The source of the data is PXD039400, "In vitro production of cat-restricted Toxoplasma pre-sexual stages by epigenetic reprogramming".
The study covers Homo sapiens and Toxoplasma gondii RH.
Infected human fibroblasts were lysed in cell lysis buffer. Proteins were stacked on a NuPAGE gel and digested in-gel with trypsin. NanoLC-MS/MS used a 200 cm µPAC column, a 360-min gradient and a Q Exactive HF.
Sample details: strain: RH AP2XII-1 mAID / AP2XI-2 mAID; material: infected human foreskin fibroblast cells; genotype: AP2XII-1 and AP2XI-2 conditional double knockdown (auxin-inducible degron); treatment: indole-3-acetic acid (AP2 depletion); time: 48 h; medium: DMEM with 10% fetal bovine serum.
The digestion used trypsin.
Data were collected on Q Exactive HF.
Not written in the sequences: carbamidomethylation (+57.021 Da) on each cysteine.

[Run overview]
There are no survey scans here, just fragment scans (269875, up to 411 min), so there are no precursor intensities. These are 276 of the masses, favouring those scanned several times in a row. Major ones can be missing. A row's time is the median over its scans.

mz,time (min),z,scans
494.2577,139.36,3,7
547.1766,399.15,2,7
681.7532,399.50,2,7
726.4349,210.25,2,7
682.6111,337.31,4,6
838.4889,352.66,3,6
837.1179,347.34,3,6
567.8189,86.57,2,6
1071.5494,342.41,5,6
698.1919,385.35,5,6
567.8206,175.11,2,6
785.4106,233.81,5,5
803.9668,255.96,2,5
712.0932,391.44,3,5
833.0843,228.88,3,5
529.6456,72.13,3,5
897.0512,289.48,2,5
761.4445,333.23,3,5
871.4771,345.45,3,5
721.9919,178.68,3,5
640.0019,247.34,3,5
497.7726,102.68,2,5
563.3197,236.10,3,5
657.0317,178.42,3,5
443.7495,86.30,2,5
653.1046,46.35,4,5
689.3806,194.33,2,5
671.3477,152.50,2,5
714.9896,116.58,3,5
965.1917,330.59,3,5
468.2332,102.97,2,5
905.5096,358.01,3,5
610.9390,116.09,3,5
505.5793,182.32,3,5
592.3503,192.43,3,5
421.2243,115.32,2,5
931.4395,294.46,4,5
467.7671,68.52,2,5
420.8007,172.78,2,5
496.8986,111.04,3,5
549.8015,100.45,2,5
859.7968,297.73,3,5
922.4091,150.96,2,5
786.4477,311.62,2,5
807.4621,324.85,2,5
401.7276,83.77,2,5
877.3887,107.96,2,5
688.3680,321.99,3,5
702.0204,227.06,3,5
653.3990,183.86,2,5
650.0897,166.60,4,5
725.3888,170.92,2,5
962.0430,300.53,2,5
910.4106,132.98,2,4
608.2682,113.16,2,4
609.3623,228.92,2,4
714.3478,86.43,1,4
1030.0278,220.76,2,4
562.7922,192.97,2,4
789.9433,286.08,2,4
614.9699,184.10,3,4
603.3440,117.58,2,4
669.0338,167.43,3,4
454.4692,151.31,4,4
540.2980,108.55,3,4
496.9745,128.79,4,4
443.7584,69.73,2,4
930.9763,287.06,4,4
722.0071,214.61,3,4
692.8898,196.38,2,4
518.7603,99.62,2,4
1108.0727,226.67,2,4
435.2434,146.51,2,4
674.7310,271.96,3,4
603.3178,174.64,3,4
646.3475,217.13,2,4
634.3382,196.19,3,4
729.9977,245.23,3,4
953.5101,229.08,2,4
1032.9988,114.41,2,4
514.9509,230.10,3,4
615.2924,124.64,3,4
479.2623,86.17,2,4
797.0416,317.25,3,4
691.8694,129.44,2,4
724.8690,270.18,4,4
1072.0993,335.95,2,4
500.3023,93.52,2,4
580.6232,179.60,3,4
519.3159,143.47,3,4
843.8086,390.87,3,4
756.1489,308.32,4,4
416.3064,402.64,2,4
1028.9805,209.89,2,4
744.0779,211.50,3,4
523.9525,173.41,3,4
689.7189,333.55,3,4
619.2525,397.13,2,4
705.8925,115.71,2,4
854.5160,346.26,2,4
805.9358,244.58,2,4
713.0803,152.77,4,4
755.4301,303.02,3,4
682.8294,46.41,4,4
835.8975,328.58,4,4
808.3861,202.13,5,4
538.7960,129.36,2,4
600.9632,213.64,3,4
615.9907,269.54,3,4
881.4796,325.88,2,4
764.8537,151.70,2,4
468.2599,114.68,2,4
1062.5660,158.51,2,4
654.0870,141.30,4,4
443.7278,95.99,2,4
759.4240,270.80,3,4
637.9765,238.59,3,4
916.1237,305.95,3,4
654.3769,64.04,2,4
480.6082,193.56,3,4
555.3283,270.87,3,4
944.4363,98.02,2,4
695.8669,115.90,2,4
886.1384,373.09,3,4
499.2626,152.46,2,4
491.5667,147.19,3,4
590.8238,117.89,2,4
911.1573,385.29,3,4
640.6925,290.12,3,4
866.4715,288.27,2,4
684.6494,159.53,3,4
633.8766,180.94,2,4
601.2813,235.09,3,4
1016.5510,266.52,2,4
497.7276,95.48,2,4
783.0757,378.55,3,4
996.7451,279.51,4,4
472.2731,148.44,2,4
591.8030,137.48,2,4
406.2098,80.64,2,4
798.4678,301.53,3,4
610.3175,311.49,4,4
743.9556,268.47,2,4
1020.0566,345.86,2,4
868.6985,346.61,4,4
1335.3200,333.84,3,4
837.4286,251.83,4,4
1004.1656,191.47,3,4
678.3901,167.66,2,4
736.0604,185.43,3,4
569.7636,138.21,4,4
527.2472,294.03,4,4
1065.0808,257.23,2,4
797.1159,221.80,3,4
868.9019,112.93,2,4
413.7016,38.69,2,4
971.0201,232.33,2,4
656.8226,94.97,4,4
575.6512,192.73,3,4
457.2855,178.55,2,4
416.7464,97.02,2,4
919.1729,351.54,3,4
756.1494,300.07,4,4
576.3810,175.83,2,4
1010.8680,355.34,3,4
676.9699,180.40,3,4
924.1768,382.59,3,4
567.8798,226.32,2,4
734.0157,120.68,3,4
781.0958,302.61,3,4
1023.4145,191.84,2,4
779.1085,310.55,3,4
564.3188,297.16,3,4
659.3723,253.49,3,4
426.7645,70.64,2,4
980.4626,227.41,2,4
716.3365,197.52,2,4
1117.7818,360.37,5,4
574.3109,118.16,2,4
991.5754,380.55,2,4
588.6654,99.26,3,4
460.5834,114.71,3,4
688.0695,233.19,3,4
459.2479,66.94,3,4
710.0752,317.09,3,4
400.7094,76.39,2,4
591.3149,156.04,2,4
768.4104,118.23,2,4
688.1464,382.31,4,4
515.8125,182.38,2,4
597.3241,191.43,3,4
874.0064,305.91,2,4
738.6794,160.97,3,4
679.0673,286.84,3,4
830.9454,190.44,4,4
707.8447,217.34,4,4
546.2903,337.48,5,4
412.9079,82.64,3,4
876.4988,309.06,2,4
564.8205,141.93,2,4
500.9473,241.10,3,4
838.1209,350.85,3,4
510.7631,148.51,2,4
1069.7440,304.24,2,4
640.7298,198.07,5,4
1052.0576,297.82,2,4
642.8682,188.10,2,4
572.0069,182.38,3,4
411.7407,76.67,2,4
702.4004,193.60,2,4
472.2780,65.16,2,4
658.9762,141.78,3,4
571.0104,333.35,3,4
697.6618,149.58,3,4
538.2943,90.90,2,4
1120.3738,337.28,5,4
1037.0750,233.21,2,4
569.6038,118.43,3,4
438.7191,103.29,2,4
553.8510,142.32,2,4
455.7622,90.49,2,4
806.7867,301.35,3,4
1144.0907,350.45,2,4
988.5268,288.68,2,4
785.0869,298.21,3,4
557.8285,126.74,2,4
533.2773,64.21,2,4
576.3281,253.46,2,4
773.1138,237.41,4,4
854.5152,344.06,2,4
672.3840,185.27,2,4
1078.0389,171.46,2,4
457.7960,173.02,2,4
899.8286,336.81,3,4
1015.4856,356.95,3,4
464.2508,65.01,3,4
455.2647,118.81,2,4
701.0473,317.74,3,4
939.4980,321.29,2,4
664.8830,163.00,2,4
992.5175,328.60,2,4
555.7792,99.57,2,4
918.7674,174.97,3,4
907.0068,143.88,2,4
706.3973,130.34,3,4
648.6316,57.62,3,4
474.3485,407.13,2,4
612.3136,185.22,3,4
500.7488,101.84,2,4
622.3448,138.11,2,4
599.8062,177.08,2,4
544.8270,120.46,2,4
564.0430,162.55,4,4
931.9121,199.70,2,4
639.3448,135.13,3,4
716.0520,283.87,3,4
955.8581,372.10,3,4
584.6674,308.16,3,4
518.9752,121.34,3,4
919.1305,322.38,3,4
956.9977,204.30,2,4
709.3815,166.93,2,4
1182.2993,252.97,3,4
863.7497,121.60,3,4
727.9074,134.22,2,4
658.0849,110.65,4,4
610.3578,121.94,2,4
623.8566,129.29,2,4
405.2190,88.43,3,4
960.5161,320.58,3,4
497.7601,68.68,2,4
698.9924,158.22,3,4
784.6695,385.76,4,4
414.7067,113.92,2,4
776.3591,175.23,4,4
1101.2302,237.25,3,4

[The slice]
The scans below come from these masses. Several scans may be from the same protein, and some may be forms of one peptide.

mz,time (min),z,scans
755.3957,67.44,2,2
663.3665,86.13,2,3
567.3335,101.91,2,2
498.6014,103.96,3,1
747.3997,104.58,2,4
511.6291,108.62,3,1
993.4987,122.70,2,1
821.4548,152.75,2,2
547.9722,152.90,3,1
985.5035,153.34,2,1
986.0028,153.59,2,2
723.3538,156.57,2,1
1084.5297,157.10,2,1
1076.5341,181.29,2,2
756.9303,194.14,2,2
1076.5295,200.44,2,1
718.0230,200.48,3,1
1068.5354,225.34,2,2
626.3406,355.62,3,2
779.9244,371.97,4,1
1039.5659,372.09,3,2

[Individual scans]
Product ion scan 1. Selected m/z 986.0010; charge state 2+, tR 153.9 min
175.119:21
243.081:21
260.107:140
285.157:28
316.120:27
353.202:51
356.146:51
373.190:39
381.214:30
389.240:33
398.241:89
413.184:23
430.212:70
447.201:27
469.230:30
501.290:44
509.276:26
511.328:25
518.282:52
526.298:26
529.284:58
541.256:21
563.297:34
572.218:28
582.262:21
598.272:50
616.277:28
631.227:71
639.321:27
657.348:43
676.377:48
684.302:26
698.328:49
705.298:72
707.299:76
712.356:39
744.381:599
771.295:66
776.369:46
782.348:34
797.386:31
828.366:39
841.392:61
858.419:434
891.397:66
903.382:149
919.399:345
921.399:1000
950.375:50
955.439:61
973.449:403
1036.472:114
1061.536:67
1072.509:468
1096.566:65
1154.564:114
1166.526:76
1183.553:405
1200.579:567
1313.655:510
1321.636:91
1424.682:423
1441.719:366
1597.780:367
Ions assigned: y6 744.381, y10 1200.579, y11 1313.655, y9 1072.509, y7 858.419, y12-NH3 1424.682, y10-NH3 1183.553, y8 973.449, y12 1441.719, b2 260.107, internal QLGV 398.241, b4 430.212, y7-NH3 841.392, y8-H2O 955.439, b5 529.284, y4 518.282, internal PEE 356.146, internal PEELE 598.272, a5 501.290, b6 657.348, y12-H2O 2+ 712.356, b3 373.190, y3 389.240, internal PEEL 469.230, internal GVQ 285.157, b6-H2O 639.321, b4-NH3 413.184, b2-NH3 243.081
Peptide candidates:
1) MQLGVQIQVDNPEELEK at M+1 0.99

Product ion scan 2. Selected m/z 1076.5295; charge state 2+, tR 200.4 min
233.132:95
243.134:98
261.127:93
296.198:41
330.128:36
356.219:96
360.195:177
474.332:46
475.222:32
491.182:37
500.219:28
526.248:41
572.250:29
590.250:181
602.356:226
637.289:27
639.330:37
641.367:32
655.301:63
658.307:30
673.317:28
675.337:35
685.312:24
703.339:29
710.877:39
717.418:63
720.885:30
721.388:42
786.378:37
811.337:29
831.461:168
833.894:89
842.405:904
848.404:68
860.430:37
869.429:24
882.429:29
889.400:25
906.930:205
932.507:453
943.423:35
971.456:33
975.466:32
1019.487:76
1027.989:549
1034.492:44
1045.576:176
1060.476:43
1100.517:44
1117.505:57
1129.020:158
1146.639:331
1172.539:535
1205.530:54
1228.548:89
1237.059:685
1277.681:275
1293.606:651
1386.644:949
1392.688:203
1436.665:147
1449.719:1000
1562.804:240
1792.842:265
Ions assigned: y14 1449.719, y9 932.507, y11 1146.639, y12 1277.681, y17 1792.842, y15 1562.804, y13 1392.688, b5 590.250, b3 360.195, y10 1045.576, y8 831.461, a2 233.132, b2 261.127, y7 717.418, y4 474.332, b3-CH4SO 296.198, b5-CH4SO 526.248, y12 2+ 639.330, internal VDD 330.128, a6 675.337, b4 475.222, b6 703.339, b5-H2O 572.250, b6-H2O 685.312
Peptide candidates:
1) M(+15.99)LVDDIGDMTITNDGATILK 0.99

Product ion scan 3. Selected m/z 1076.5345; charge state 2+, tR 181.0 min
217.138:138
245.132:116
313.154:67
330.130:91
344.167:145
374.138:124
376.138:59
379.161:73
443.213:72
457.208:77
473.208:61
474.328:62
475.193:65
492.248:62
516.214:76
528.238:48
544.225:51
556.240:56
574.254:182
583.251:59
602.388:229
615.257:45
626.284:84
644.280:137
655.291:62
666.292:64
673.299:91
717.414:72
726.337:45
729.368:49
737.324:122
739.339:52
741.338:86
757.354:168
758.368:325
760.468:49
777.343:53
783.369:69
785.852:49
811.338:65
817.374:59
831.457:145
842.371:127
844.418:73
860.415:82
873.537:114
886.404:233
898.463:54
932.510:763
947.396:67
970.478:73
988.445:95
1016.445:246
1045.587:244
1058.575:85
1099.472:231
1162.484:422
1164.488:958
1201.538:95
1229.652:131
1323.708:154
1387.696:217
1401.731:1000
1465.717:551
The same precursor as scan 2, but 19 min earlier. A modification may sit on another residue here, which would move the fragments between the two sites. The peaks in common include that scan's y4, y7, y8, y9 and y10.
Ions assigned: y9 932.510, y14 1465.717, y10 1045.587, y6 602.388, b5 574.254, y8 831.457, a2 217.138, b2 245.132, internal VDD 330.130, internal LVDD 443.213, y7 717.414, y4 474.328, b5-H2O 556.240
Peptide candidates:
1) MLVDDIGDM(+15.99)TITNDGATILK 0.90

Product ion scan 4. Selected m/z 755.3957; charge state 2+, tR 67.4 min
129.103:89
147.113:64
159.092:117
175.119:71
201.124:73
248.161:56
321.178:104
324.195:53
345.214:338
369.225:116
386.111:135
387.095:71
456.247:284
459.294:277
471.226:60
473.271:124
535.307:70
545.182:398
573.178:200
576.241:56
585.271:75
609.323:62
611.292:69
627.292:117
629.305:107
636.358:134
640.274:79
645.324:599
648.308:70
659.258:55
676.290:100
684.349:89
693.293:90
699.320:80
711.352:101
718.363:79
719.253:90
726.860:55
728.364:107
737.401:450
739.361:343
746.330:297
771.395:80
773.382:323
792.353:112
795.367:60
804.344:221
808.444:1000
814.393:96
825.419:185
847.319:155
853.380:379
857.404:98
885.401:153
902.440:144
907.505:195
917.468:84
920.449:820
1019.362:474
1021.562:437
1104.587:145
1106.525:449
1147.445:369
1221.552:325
Ions assigned: y8 808.444, y7 737.401, y10 1021.562, b7 773.382, y9 907.505, y11-CH4SO 1104.587, y6 636.358, y3 321.178, b8-NH3 857.404, b6-H2O 684.349, y1-H2O 129.103, b5-H2O 585.271, a2 201.124, y5 535.307, y1 147.113, b4-H2O 471.226, b3-H2O 324.195
Peptide candidates:
1) EVLM(+15.99)NVATTTISSK 0.99
Probable second peptide in the scan: QCDWFQGDQPTK/2 at m/z 755.33, with y2 248.161, y3 345.214, y4 473.271, y6 645.324, y8 920.449, y9 1106.525, y10 1221.552

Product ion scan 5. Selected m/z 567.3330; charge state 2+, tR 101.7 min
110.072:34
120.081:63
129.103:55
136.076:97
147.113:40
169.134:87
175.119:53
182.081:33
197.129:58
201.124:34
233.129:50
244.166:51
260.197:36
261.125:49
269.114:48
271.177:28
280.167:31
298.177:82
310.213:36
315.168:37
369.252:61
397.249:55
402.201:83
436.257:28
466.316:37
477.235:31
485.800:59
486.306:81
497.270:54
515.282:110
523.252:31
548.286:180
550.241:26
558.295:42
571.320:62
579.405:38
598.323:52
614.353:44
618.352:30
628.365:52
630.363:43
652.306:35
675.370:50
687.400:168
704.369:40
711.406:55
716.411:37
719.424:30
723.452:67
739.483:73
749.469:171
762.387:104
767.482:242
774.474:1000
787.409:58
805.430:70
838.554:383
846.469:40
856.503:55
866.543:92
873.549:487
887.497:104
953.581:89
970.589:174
Ions assigned: y7 774.474, y8 873.549, y9 970.589, Y immonium 136.076, y9-NH3 953.581, internal SSIN 402.201, y9 2+ 485.800, y8-NH3 856.503, y1-H2O 129.103, internal PVSSIN 598.323, a2 233.129, b2 261.125, y1 147.113, internal SIN 315.168, y2 260.197
Peptide candidates:
1) YPVSSINIIK 0.99

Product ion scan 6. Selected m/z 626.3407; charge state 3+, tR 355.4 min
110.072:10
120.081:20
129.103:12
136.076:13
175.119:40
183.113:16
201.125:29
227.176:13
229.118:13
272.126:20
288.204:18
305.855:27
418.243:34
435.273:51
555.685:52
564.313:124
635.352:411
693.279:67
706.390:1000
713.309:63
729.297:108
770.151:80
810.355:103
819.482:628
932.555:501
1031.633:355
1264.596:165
Ions assigned: y6 706.390, y7 819.482, y8 932.555, y5 635.352, y9 1031.633, y4 564.313, b8-H2O 729.297, y3 435.273, y1 175.119, y3-NH3 418.243, a2 201.125, F immonium 120.081, internal VGD 272.126, y2 288.204, internal LL 227.176, b2 229.118
Peptide candidates:
1) EVGDGTTSVVLLAAEFLR 0.99

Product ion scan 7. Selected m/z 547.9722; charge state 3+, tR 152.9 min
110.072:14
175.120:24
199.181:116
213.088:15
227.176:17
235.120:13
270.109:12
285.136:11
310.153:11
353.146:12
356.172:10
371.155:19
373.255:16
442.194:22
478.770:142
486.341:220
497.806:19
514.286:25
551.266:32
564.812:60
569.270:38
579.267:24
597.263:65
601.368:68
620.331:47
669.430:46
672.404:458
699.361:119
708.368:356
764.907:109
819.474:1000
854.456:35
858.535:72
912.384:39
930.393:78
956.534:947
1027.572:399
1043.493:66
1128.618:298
Ions assigned: y7 819.474, y8 956.534, y6 672.404, y9 1027.572, y13 2+ 708.368, y10 1128.618, y4 486.341, y8 2+ 478.770, y13-H2O 2+ 699.361, a2 199.181, y14 2+ 764.907, y5 601.368, y10 2+ 564.812, y11-H2O 2+ 620.331, b5 514.286, y1 175.120, b2 227.176, y3 373.255, H immonium 110.072, internal HF 285.136, internal TAH 310.153, internal AHF 356.172
Peptide candidates:
1) LIGTETAHFADLVVR 0.99

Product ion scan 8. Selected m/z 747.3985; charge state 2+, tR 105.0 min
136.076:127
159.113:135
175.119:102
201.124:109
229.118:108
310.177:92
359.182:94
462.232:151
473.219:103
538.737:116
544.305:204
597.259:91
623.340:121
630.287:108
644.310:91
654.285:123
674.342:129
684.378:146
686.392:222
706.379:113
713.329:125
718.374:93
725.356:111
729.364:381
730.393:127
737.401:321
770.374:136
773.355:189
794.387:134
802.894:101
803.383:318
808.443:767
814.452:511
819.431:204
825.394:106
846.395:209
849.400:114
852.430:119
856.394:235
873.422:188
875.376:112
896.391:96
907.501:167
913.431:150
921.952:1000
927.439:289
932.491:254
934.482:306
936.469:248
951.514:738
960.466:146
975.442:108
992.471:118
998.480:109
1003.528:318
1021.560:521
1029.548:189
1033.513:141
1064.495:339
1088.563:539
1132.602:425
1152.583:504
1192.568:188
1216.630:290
Compared with scan 4, the neutral mass is about 15.99 Da lighter. The peaks in common include that scan's y7, y8, y9 and y10.
Ions assigned: y8 808.443, y10 1021.560, y11 1152.583, y7 737.401, y10-H2O 1003.528, y9 907.501, a2 201.124, b2 229.118
Peptide candidates:
1) EVLMNVATTTISSK 0.90

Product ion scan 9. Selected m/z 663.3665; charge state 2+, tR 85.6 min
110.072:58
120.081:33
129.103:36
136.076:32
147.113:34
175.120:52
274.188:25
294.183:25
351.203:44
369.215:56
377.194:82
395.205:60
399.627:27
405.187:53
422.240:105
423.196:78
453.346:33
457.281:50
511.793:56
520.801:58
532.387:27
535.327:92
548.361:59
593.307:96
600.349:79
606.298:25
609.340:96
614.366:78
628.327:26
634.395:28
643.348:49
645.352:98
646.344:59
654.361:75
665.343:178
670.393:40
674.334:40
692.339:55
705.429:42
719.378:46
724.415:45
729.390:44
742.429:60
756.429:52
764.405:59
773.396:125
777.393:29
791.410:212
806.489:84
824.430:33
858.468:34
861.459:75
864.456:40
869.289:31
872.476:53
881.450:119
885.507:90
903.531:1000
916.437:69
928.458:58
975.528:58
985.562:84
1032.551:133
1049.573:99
Ions assigned: y9 903.531, b8 791.410, b11 1032.551, b8-H2O 773.396, y4 422.240, y5 535.327, y8 806.489, b4 423.196, prec-H2O 2+ 654.361, a4 395.205, H immonium 110.072, y10 2+ 520.801, b10 975.528, internal PTAV 369.215, y10-H2O 2+ 511.793, b7 692.339, b4-H2O 405.187, y3 351.203, y7 705.429, b7-H2O 674.334, y1-H2O 129.103, y1 147.113, F immonium 120.081, y6 634.395, y2 294.183
Peptide candidates:
1) EGVHPTAVIAGFK 0.99

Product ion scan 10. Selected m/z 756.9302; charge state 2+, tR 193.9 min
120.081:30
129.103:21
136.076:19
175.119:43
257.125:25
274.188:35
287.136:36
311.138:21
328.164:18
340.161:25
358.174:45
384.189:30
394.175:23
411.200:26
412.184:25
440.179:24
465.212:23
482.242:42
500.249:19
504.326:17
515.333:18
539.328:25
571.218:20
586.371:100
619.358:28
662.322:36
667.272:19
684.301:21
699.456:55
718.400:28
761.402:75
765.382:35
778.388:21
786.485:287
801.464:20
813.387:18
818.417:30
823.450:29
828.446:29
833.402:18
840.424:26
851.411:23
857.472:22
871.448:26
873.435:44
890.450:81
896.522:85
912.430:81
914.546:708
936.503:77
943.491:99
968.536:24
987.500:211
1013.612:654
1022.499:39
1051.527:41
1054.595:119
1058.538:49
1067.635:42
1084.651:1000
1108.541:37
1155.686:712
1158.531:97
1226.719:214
Ions assigned: y10 1084.651, y11 1155.686, y8 914.546, y9 1013.612, y7 786.485, y12 1226.719, y5 586.371, y6 699.456, b4 358.174, y1 175.119, b6-H2O 482.242, b3 287.136, b5-H2O 411.200, b5-NH3 412.184, b4-H2O 340.161, internal ANA 257.125, b6 500.249, internal ANAA 328.164, y4 515.333
Peptide candidates:
1) TANAAAVQSIANILR 0.99

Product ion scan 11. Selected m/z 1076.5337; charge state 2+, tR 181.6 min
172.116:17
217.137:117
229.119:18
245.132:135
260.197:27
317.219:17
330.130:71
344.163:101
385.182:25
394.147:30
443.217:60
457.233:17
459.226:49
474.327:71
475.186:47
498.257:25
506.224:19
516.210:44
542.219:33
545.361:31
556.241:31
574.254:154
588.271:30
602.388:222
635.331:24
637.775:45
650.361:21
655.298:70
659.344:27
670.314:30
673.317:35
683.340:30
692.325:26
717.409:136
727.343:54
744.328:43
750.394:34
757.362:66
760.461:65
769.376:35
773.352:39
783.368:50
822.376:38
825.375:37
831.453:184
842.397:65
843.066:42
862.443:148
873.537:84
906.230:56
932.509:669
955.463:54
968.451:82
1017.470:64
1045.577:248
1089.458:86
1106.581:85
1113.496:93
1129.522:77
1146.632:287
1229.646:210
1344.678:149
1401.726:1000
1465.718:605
Same precursor as scan 3. Shared peaks include that scan's b5, y4, y6, y7, y8, y9, y10 and y14.
Ions assigned: y14-CH4SO 1401.726, y9 932.509, y14 1465.718, y11 1146.632, y10 1045.577, y6 602.388, y8 831.453, b5 574.254, y7 717.409, b2 245.132, a2 217.137, b10-H2O 1089.458, y4 474.327, internal VDD 330.130, b4 459.226, y5 545.361, b5-H2O 556.241, y2 260.197, internal DI 229.119
Peptide candidates:
1) MLVDDIGDM(+15.99)TITNDGATILK 0.99

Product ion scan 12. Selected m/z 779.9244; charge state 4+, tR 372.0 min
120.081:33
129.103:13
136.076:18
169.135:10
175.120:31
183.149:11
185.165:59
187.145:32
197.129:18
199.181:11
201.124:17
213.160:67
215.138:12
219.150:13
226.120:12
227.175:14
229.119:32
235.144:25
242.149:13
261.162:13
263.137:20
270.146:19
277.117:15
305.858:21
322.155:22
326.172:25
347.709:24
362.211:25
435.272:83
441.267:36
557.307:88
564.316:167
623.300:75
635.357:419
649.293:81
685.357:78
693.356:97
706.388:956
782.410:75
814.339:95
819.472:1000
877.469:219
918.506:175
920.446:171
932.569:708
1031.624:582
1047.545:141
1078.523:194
Compared with scan 6, this peptide measures about 1239.67 Da heavier. Recurring here: scan 6's y1, y3, y4, y5, y6, y7, y8 and y9.
Ions assigned: y7 819.472, y6 706.388, y8 932.569, y9 1031.624, y5 635.357, y4 564.316, y3 435.272, b12 2+ 685.357, b2 213.160, a2 185.165, b4 441.267, F immonium 120.081, internal VE 229.119, y1 175.120, internal LS 201.124, internal EF 277.117, internal LL 227.175, internal LQ 242.149, internal FL 261.162, internal LL-CO 199.181
Peptide candidates:
1) VLVELSDLQDKEVGDGTTSVVLLAAEFLR 0.90

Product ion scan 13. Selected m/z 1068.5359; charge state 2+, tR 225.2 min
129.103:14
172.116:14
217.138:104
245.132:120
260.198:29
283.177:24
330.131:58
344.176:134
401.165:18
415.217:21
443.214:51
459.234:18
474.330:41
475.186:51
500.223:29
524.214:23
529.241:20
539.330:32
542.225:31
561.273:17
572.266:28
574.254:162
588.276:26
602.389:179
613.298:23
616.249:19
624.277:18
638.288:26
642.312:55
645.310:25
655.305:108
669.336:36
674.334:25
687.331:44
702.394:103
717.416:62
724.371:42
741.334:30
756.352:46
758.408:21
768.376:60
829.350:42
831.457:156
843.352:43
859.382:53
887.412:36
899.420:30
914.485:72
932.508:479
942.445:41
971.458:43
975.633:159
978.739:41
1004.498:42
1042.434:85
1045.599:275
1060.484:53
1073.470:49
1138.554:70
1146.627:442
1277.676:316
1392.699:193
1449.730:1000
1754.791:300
Against scan 2, the neutral mass is about 15.99 Da lighter. Shared peaks include that scan's y7, y8, y9, y10, y11, y12, y13 and y14. Moved by the same mass: that scan's b2 to 245.132, b4 to 459.234, b5 to 574.254.
Ions assigned: y14 1449.730, y9 932.508, y11 1146.627, y12 1277.676, y10 1045.599, y13 1392.699, y6 602.389, b5 574.254, y8 831.457, b2 245.132, a2 217.138, y9-H2O 914.485, y7 717.416, internal VDD 330.131, b8 859.382, internal LVDD 443.214, b10-H2O 1073.470, b6 687.331, y4 474.330, b6-H2O 669.336, y2 260.198, b4 459.234, internal DDIG 401.165, y1-H2O 129.103
Peptide candidates:
1) MLVDDIGDMTITNDGATILK 0.99

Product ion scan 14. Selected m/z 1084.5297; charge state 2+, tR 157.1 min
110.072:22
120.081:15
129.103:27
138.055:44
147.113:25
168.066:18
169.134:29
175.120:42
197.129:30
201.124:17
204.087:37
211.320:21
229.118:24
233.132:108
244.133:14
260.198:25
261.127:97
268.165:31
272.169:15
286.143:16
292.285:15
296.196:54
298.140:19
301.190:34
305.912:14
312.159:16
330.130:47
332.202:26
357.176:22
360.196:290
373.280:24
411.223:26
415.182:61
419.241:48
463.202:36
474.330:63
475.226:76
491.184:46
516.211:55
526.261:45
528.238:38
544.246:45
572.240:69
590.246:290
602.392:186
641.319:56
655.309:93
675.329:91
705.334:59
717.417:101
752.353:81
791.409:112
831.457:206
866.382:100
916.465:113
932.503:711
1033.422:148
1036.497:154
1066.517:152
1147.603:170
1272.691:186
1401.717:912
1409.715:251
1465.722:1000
Relative to scan 3, this peptide measures about 15.99 Da heavier. The peaks in common include scan 3's y4, y6, y7, y8, y9 and y14. Shifted by that mass: scan 3's b2 to 261.127, b5 to 590.246.
Ions assigned: y14 1465.722, y14-CH4SO 1401.717, y9 932.503, b5 590.246, b3 360.196, y8 831.457, y6 602.392, a2 233.132, y7 717.417, b2 261.127, b4 475.226, b5-H2O 572.240, y4 474.330, b3-CH4SO 296.196, internal VDD 330.130, b2-CH4SO 197.129, y1-H2O 129.103, a3 332.202, b4-CH4SO 411.223, y2 260.198, y1 147.113, y3 373.280, internal DI 229.118, internal DI-CO 201.124, internal DIG 286.143
Peptide candidates:
1) M(+15.99)LVDDIGDM(+15.99)TITNDGATILK 0.99

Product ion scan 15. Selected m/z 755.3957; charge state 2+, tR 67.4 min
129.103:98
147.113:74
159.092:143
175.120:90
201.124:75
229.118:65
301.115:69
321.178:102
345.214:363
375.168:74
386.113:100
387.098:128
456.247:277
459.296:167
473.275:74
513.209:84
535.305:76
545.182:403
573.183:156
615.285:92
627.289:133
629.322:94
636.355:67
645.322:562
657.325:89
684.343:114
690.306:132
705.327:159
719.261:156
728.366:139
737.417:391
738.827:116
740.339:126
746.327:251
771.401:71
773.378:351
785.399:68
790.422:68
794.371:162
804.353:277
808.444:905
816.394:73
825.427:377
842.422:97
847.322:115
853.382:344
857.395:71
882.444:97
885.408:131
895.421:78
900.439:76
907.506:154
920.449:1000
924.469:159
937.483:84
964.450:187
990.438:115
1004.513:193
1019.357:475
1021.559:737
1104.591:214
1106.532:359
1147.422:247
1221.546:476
Same precursor as scan 4 and at about the same time. Shared peaks include scan 4's y1, y3, y5, y6, y7, y8, y9 and y10.
Ions assigned: y8 808.444, y10 1021.559, y7 737.417, b7 773.378, y11-CH4SO 1104.591, y10-NH3 1004.513, y9 907.506, b6-H2O 684.343, y3 321.178, y1-H2O 129.103, y5 535.305, a2 201.124, y1 147.113, internal LM(+15.99)N 375.168, b8-NH3 857.395, y8-H2O 790.422, y6 636.355, b2 229.118
Peptide candidates:
1) EVLM(+15.99)NVATTTISSK 0.99
Probable second peptide in the scan: QCDWFQGDQPTK/2 at m/z 755.33, with y3 345.214, y4 473.275, y6 645.322, y8 920.449, y9 1106.532, y10 1221.546

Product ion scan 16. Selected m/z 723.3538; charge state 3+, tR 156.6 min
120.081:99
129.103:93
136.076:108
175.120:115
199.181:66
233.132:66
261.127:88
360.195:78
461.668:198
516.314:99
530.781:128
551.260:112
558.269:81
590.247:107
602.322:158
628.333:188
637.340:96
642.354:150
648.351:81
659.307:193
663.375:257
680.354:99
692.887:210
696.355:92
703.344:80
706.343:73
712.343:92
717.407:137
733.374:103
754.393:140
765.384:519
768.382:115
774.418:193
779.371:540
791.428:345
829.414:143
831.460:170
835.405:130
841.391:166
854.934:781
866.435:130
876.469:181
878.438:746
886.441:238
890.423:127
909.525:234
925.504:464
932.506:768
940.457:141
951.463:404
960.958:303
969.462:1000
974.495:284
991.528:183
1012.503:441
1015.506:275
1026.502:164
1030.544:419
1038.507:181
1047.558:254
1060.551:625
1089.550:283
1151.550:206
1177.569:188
The same neutral mass as scan 14, at another charge. The peaks in common include that scan's b2, b3, b5, y7, y8 and y9.
Ions assigned: y9 932.506, y8 831.460, y7 717.407, b5 590.247, y14 2+ 733.374, y1-H2O 129.103, b7-CH4SO 696.355, b2 261.127, b6 703.344, b3 360.195, a2 233.132
Peptide candidates:
1) M(+15.99)LVDDIGDM(+15.99)TITNDGATILK 0.90

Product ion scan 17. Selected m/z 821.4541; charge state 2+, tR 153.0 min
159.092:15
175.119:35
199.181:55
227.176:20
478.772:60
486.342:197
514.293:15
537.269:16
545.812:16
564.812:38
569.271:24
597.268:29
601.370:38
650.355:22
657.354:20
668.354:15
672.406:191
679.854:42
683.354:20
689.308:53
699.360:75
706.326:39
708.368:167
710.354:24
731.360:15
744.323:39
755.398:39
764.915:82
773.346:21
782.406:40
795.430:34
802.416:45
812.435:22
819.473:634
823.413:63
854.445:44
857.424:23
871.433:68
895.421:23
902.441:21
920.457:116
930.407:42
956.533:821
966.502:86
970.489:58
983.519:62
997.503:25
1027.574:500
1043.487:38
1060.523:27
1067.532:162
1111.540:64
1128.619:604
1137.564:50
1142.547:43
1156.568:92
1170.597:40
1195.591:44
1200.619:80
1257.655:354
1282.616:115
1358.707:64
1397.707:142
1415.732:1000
The same neutral mass as scan 7, in a different charge state and at about the same time. The peaks in common include that scan's y7, y8, y8 2+, y9, y10, y10 2+, y13 2+ and y14 2+.
Ions assigned: y13 1415.732, y8 956.533, y7 819.473, y10 1128.619, y9 1027.574, y11 1257.655, y4 486.342, y6 672.406, y13 2+ 708.368, y13-H2O 1397.707, b11 1156.568, y14 2+ 764.915, y13-H2O 2+ 699.360, y12 1358.707, y8 2+ 478.772, b9 970.489, a2 199.181, y12 2+ 679.854, y5 601.370, y10 2+ 564.812, y1 175.119, b2 227.176, b7-H2O 668.354, b5 514.293
Peptide candidates:
1) LIGTETAHFADLVVR 0.99

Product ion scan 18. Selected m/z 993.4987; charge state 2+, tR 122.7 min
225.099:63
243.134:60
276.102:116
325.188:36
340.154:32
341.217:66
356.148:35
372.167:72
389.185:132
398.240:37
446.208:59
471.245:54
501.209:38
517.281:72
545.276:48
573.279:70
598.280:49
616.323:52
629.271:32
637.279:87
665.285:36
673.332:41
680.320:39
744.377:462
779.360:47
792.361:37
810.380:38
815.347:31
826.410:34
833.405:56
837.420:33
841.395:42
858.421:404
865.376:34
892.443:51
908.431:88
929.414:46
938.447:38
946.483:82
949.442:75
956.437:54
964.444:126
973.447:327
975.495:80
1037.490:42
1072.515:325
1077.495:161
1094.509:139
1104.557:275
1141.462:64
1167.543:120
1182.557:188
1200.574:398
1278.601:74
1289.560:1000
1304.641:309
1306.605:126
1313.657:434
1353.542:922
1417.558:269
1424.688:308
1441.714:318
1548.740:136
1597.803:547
Ions assigned: y14 1597.803, y6 744.377, y11 1313.657, y7 858.421, y10 1200.574, y8 973.447, y9 1072.515, y12 1441.714, y12-NH3 1424.688, y10-H2O 1182.557, b3 389.185, b2 276.102, a5 517.281, internal VQI 341.217, internal EL 243.134, b4 446.208, b5 545.276, y7-NH3 841.395, b6 673.332, internal QLGV 398.240, b3-CH4SO 325.188, internal PEE 356.148
Peptide candidates:
1) M(+15.99)QLGVQIQVDNPEELEK 0.99

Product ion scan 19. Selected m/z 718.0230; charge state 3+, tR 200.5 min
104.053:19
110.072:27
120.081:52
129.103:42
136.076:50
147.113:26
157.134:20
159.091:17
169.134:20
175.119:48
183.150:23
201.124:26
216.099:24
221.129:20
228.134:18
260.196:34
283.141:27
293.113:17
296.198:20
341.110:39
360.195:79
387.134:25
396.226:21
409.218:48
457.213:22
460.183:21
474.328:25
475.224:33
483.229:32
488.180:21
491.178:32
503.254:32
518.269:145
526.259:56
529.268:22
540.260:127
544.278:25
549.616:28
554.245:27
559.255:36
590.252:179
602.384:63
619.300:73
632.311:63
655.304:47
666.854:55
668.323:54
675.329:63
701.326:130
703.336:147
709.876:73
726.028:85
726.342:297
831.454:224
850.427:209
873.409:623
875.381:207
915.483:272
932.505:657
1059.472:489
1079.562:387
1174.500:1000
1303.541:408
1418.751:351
Same neutral mass as scan 2, in a different charge state and at about the same time. Recurring here: scan 2's b3, b4, b5, b6, y4, y8 and y9.
Ions assigned: y9 932.505, y9-NH3 915.483, y8 831.454, b8 875.381, b5 590.252, b6 703.336, b3 360.195, y6 602.384, y1-H2O 129.103, y2 260.196, b4 475.224, y1 147.113, y4 474.328, b4-H2O 457.213, b3-CH4SO 296.198, M immonium 104.053
Peptide candidates:
1) M(+15.99)LVDDIGDMTITNDGATILK 0.99

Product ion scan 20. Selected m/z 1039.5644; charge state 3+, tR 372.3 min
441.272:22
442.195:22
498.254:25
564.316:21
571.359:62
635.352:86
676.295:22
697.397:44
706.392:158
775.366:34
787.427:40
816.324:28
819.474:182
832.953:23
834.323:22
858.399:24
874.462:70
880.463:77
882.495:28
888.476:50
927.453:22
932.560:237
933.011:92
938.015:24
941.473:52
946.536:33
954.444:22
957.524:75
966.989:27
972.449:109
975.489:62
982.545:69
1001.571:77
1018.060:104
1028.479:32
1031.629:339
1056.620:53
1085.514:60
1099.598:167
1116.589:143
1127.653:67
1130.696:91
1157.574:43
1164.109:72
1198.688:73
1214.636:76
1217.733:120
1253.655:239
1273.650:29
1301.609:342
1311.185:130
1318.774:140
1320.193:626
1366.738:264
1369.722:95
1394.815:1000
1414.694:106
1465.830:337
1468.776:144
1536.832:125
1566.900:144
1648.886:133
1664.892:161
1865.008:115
Same neutral mass as scan 12, at another charge and at about the same time. Shared peaks include scan 12's b4, y4, y5, y6, y7, y8 and y9.
Ions assigned: y9 1031.629, y8 932.560, y7 819.474, y6 706.392, y12 1318.774, y16 1648.886, y11 1217.733, b12 1369.722, y10 1130.696, y5 635.352, b18-H2O 2+ 941.473, y15-H2O 2+ 787.427, y24-NH3 2+ 1273.650, b4 441.272, y4 564.316
Peptide candidates:
1) VLVELSDLQDKEVGDGTTSVVLLAAEFLR 0.90

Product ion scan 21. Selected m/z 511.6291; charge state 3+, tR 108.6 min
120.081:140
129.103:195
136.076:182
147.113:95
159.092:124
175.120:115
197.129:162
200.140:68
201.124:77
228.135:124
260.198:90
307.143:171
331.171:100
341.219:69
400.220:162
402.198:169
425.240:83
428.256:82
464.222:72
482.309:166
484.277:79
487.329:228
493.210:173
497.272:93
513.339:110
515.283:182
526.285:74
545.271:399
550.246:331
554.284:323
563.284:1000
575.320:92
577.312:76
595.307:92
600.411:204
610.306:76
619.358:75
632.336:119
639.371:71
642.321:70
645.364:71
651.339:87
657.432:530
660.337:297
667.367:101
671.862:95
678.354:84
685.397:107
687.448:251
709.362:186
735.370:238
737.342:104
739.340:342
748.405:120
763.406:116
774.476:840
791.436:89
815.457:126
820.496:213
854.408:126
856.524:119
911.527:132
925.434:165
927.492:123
Compared with scan 5, the neutral mass is about 399.21 Da heavier. Recurring here: that scan's y1, y2 and y7. Moved by the same mass: scan 5's b2 to 660.337 (b6 here).
Ions assigned: b5 563.284, y7 774.476, b5-H2O 545.271, b6 660.337, y6 687.448, y4 487.329, y5 600.411, y1-H2O 129.103, Y immonium 136.076, internal SSIN 402.198, b4 400.220, y8-NH3 856.524, y1 147.113, y2 260.198, internal PVSSI 484.277, b6-H2O 642.321, internal INI 341.219
Peptide candidates:
1) GDVKYPVSSINIIK 0.99

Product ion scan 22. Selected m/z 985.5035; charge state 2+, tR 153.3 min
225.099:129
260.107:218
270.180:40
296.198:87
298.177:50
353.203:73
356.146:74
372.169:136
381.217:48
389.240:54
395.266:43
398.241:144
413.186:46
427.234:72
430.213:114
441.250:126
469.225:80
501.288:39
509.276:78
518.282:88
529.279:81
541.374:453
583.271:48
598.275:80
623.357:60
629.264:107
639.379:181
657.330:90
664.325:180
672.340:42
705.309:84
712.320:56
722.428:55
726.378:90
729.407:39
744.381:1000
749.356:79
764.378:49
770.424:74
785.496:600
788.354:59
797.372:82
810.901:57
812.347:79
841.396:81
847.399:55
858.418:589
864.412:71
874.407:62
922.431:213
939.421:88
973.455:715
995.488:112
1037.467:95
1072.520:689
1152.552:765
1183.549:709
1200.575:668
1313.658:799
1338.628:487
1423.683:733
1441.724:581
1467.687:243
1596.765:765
Against scan 18, this peptide measures about 15.99 Da lighter. Shared peaks include that scan's y6, y7, y8, y9, y10, y11 and y12. Shifted by that mass: that scan's b2 to 260.107, b4 to 430.213, b5 to 529.279, b6 to 657.330.
Ions assigned: y6 744.381, y11 1313.658, y8 973.455, y10-NH3 1183.549, y9 1072.520, y10 1200.575, y7 858.418, y12 1441.724, b2 260.107, internal QLGV 398.241, b4 430.213, y6-H2O 726.378, b6 657.330, y4 518.282, y7-NH3 841.396, b5 529.279, internal PEELE 598.275, internal PEE 356.146, b7 770.424, y3 389.240, b4-NH3 413.186, internal LGV 270.180, a5 501.288
Peptide candidates:
1) MQLGVQIQVDNPEELEK 0.99

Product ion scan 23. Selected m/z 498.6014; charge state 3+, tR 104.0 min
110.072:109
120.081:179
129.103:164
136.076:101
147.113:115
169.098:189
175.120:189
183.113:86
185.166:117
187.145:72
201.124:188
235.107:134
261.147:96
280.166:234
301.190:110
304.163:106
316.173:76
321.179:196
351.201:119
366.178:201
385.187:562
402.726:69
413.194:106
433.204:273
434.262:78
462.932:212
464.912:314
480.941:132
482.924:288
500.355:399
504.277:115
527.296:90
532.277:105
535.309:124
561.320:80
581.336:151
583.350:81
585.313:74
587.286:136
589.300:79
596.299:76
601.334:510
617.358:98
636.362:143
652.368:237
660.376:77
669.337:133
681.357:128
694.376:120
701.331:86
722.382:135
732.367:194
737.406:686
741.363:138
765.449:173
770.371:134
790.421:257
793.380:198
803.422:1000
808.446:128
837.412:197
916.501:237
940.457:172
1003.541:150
Against scan 4, this peptide measures about 15.99 Da lighter. The peaks in common include that scan's y1, y3, y5, y6, y7 and y8.
Ions assigned: y7 737.406, y8-H2O 790.421, y3 321.179, a2 201.124, y1-H2O 129.103, y10-H2O 1003.541, y6 636.362, b5 587.286, b6-NH3 669.337, y8 808.446, y5 535.309, y1 147.113, y4 434.262
Peptide candidates:
1) EVLMNVATTTISSK 0.99

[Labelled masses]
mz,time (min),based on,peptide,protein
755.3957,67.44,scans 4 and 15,EVLM(+15.99)NVATTTISSK,T-complex protein 1 subunit alpha (B9PHJ9)
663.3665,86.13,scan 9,EGVHPTAVIAGFK,T-complex protein 1 subunit alpha (B9PHJ9)
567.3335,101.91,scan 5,YPVSSINIIK,T-complex protein 1 subunit alpha (B9PHJ9)
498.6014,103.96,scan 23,EVLMNVATTTISSK,T-complex protein 1 subunit alpha (B9PHJ9)
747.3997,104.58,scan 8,EVLMNVATTTISSK,T-complex protein 1 subunit alpha (B9PHJ9)
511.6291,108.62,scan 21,GDVKYPVSSINIIK,T-complex protein 1 subunit alpha (B9PHJ9)
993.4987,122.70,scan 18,M(+15.99)QLGVQIQVDNPEELEK,T-complex protein 1 subunit alpha (B9PHJ9)
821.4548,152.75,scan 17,LIGTETAHFADLVVR,T-complex protein 1 subunit alpha (B9PHJ9)
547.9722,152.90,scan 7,LIGTETAHFADLVVR,T-complex protein 1 subunit alpha (B9PHJ9)
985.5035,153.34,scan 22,MQLGVQIQVDNPEELEK,T-complex protein 1 subunit alpha (B9PHJ9)
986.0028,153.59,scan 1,MQLGVQIQVDNPEELEK at M+1,T-complex protein 1 subunit alpha (B9PHJ9)
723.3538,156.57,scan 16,M(+15.99)LVDDIGDM(+15.99)TITNDGATILK,T-complex protein 1 subunit alpha (B9PHJ9)
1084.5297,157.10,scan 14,M(+15.99)LVDDIGDM(+15.99)TITNDGATILK,T-complex protein 1 subunit alpha (B9PHJ9)
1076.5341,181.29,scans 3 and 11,MLVDDIGDM(+15.99)TITNDGATILK,T-complex protein 1 subunit alpha (B9PHJ9)
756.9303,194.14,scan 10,TANAAAVQSIANILR,T-complex protein 1 subunit alpha (B9PHJ9)
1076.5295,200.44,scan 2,M(+15.99)LVDDIGDMTITNDGATILK,T-complex protein 1 subunit alpha (B9PHJ9)
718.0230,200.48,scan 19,M(+15.99)LVDDIGDMTITNDGATILK,T-complex protein 1 subunit alpha (B9PHJ9)
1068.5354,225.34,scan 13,MLVDDIGDMTITNDGATILK,T-complex protein 1 subunit alpha (B9PHJ9)
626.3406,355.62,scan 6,EVGDGTTSVVLLAAEFLR,T-complex protein 1 subunit alpha (B9PHJ9)
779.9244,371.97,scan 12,VLVELSDLQDKEVGDGTTSVVLLAAEFLR,T-complex protein 1 subunit alpha (B9PHJ9)
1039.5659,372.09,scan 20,VLVELSDLQDKEVGDGTTSVVLLAAEFLR,T-complex protein 1 subunit alpha (B9PHJ9)

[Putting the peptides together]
- Scans 1, 2, 3, 4, 5, 6, 7, 8, 9, 10, 11, 12, 13, 14, 15, 16, 17, 18, 19, 20, 21, 22 and 23: 10 peptides of T-complex protein 1 subunit alpha (BN1205_025520, B9PHJ9, Toxoplasma gondii). These scans cover residues 17-31, 42-61, 72-100, 108-120, 144-172, 184-197 and 244-260 of its 548 residues.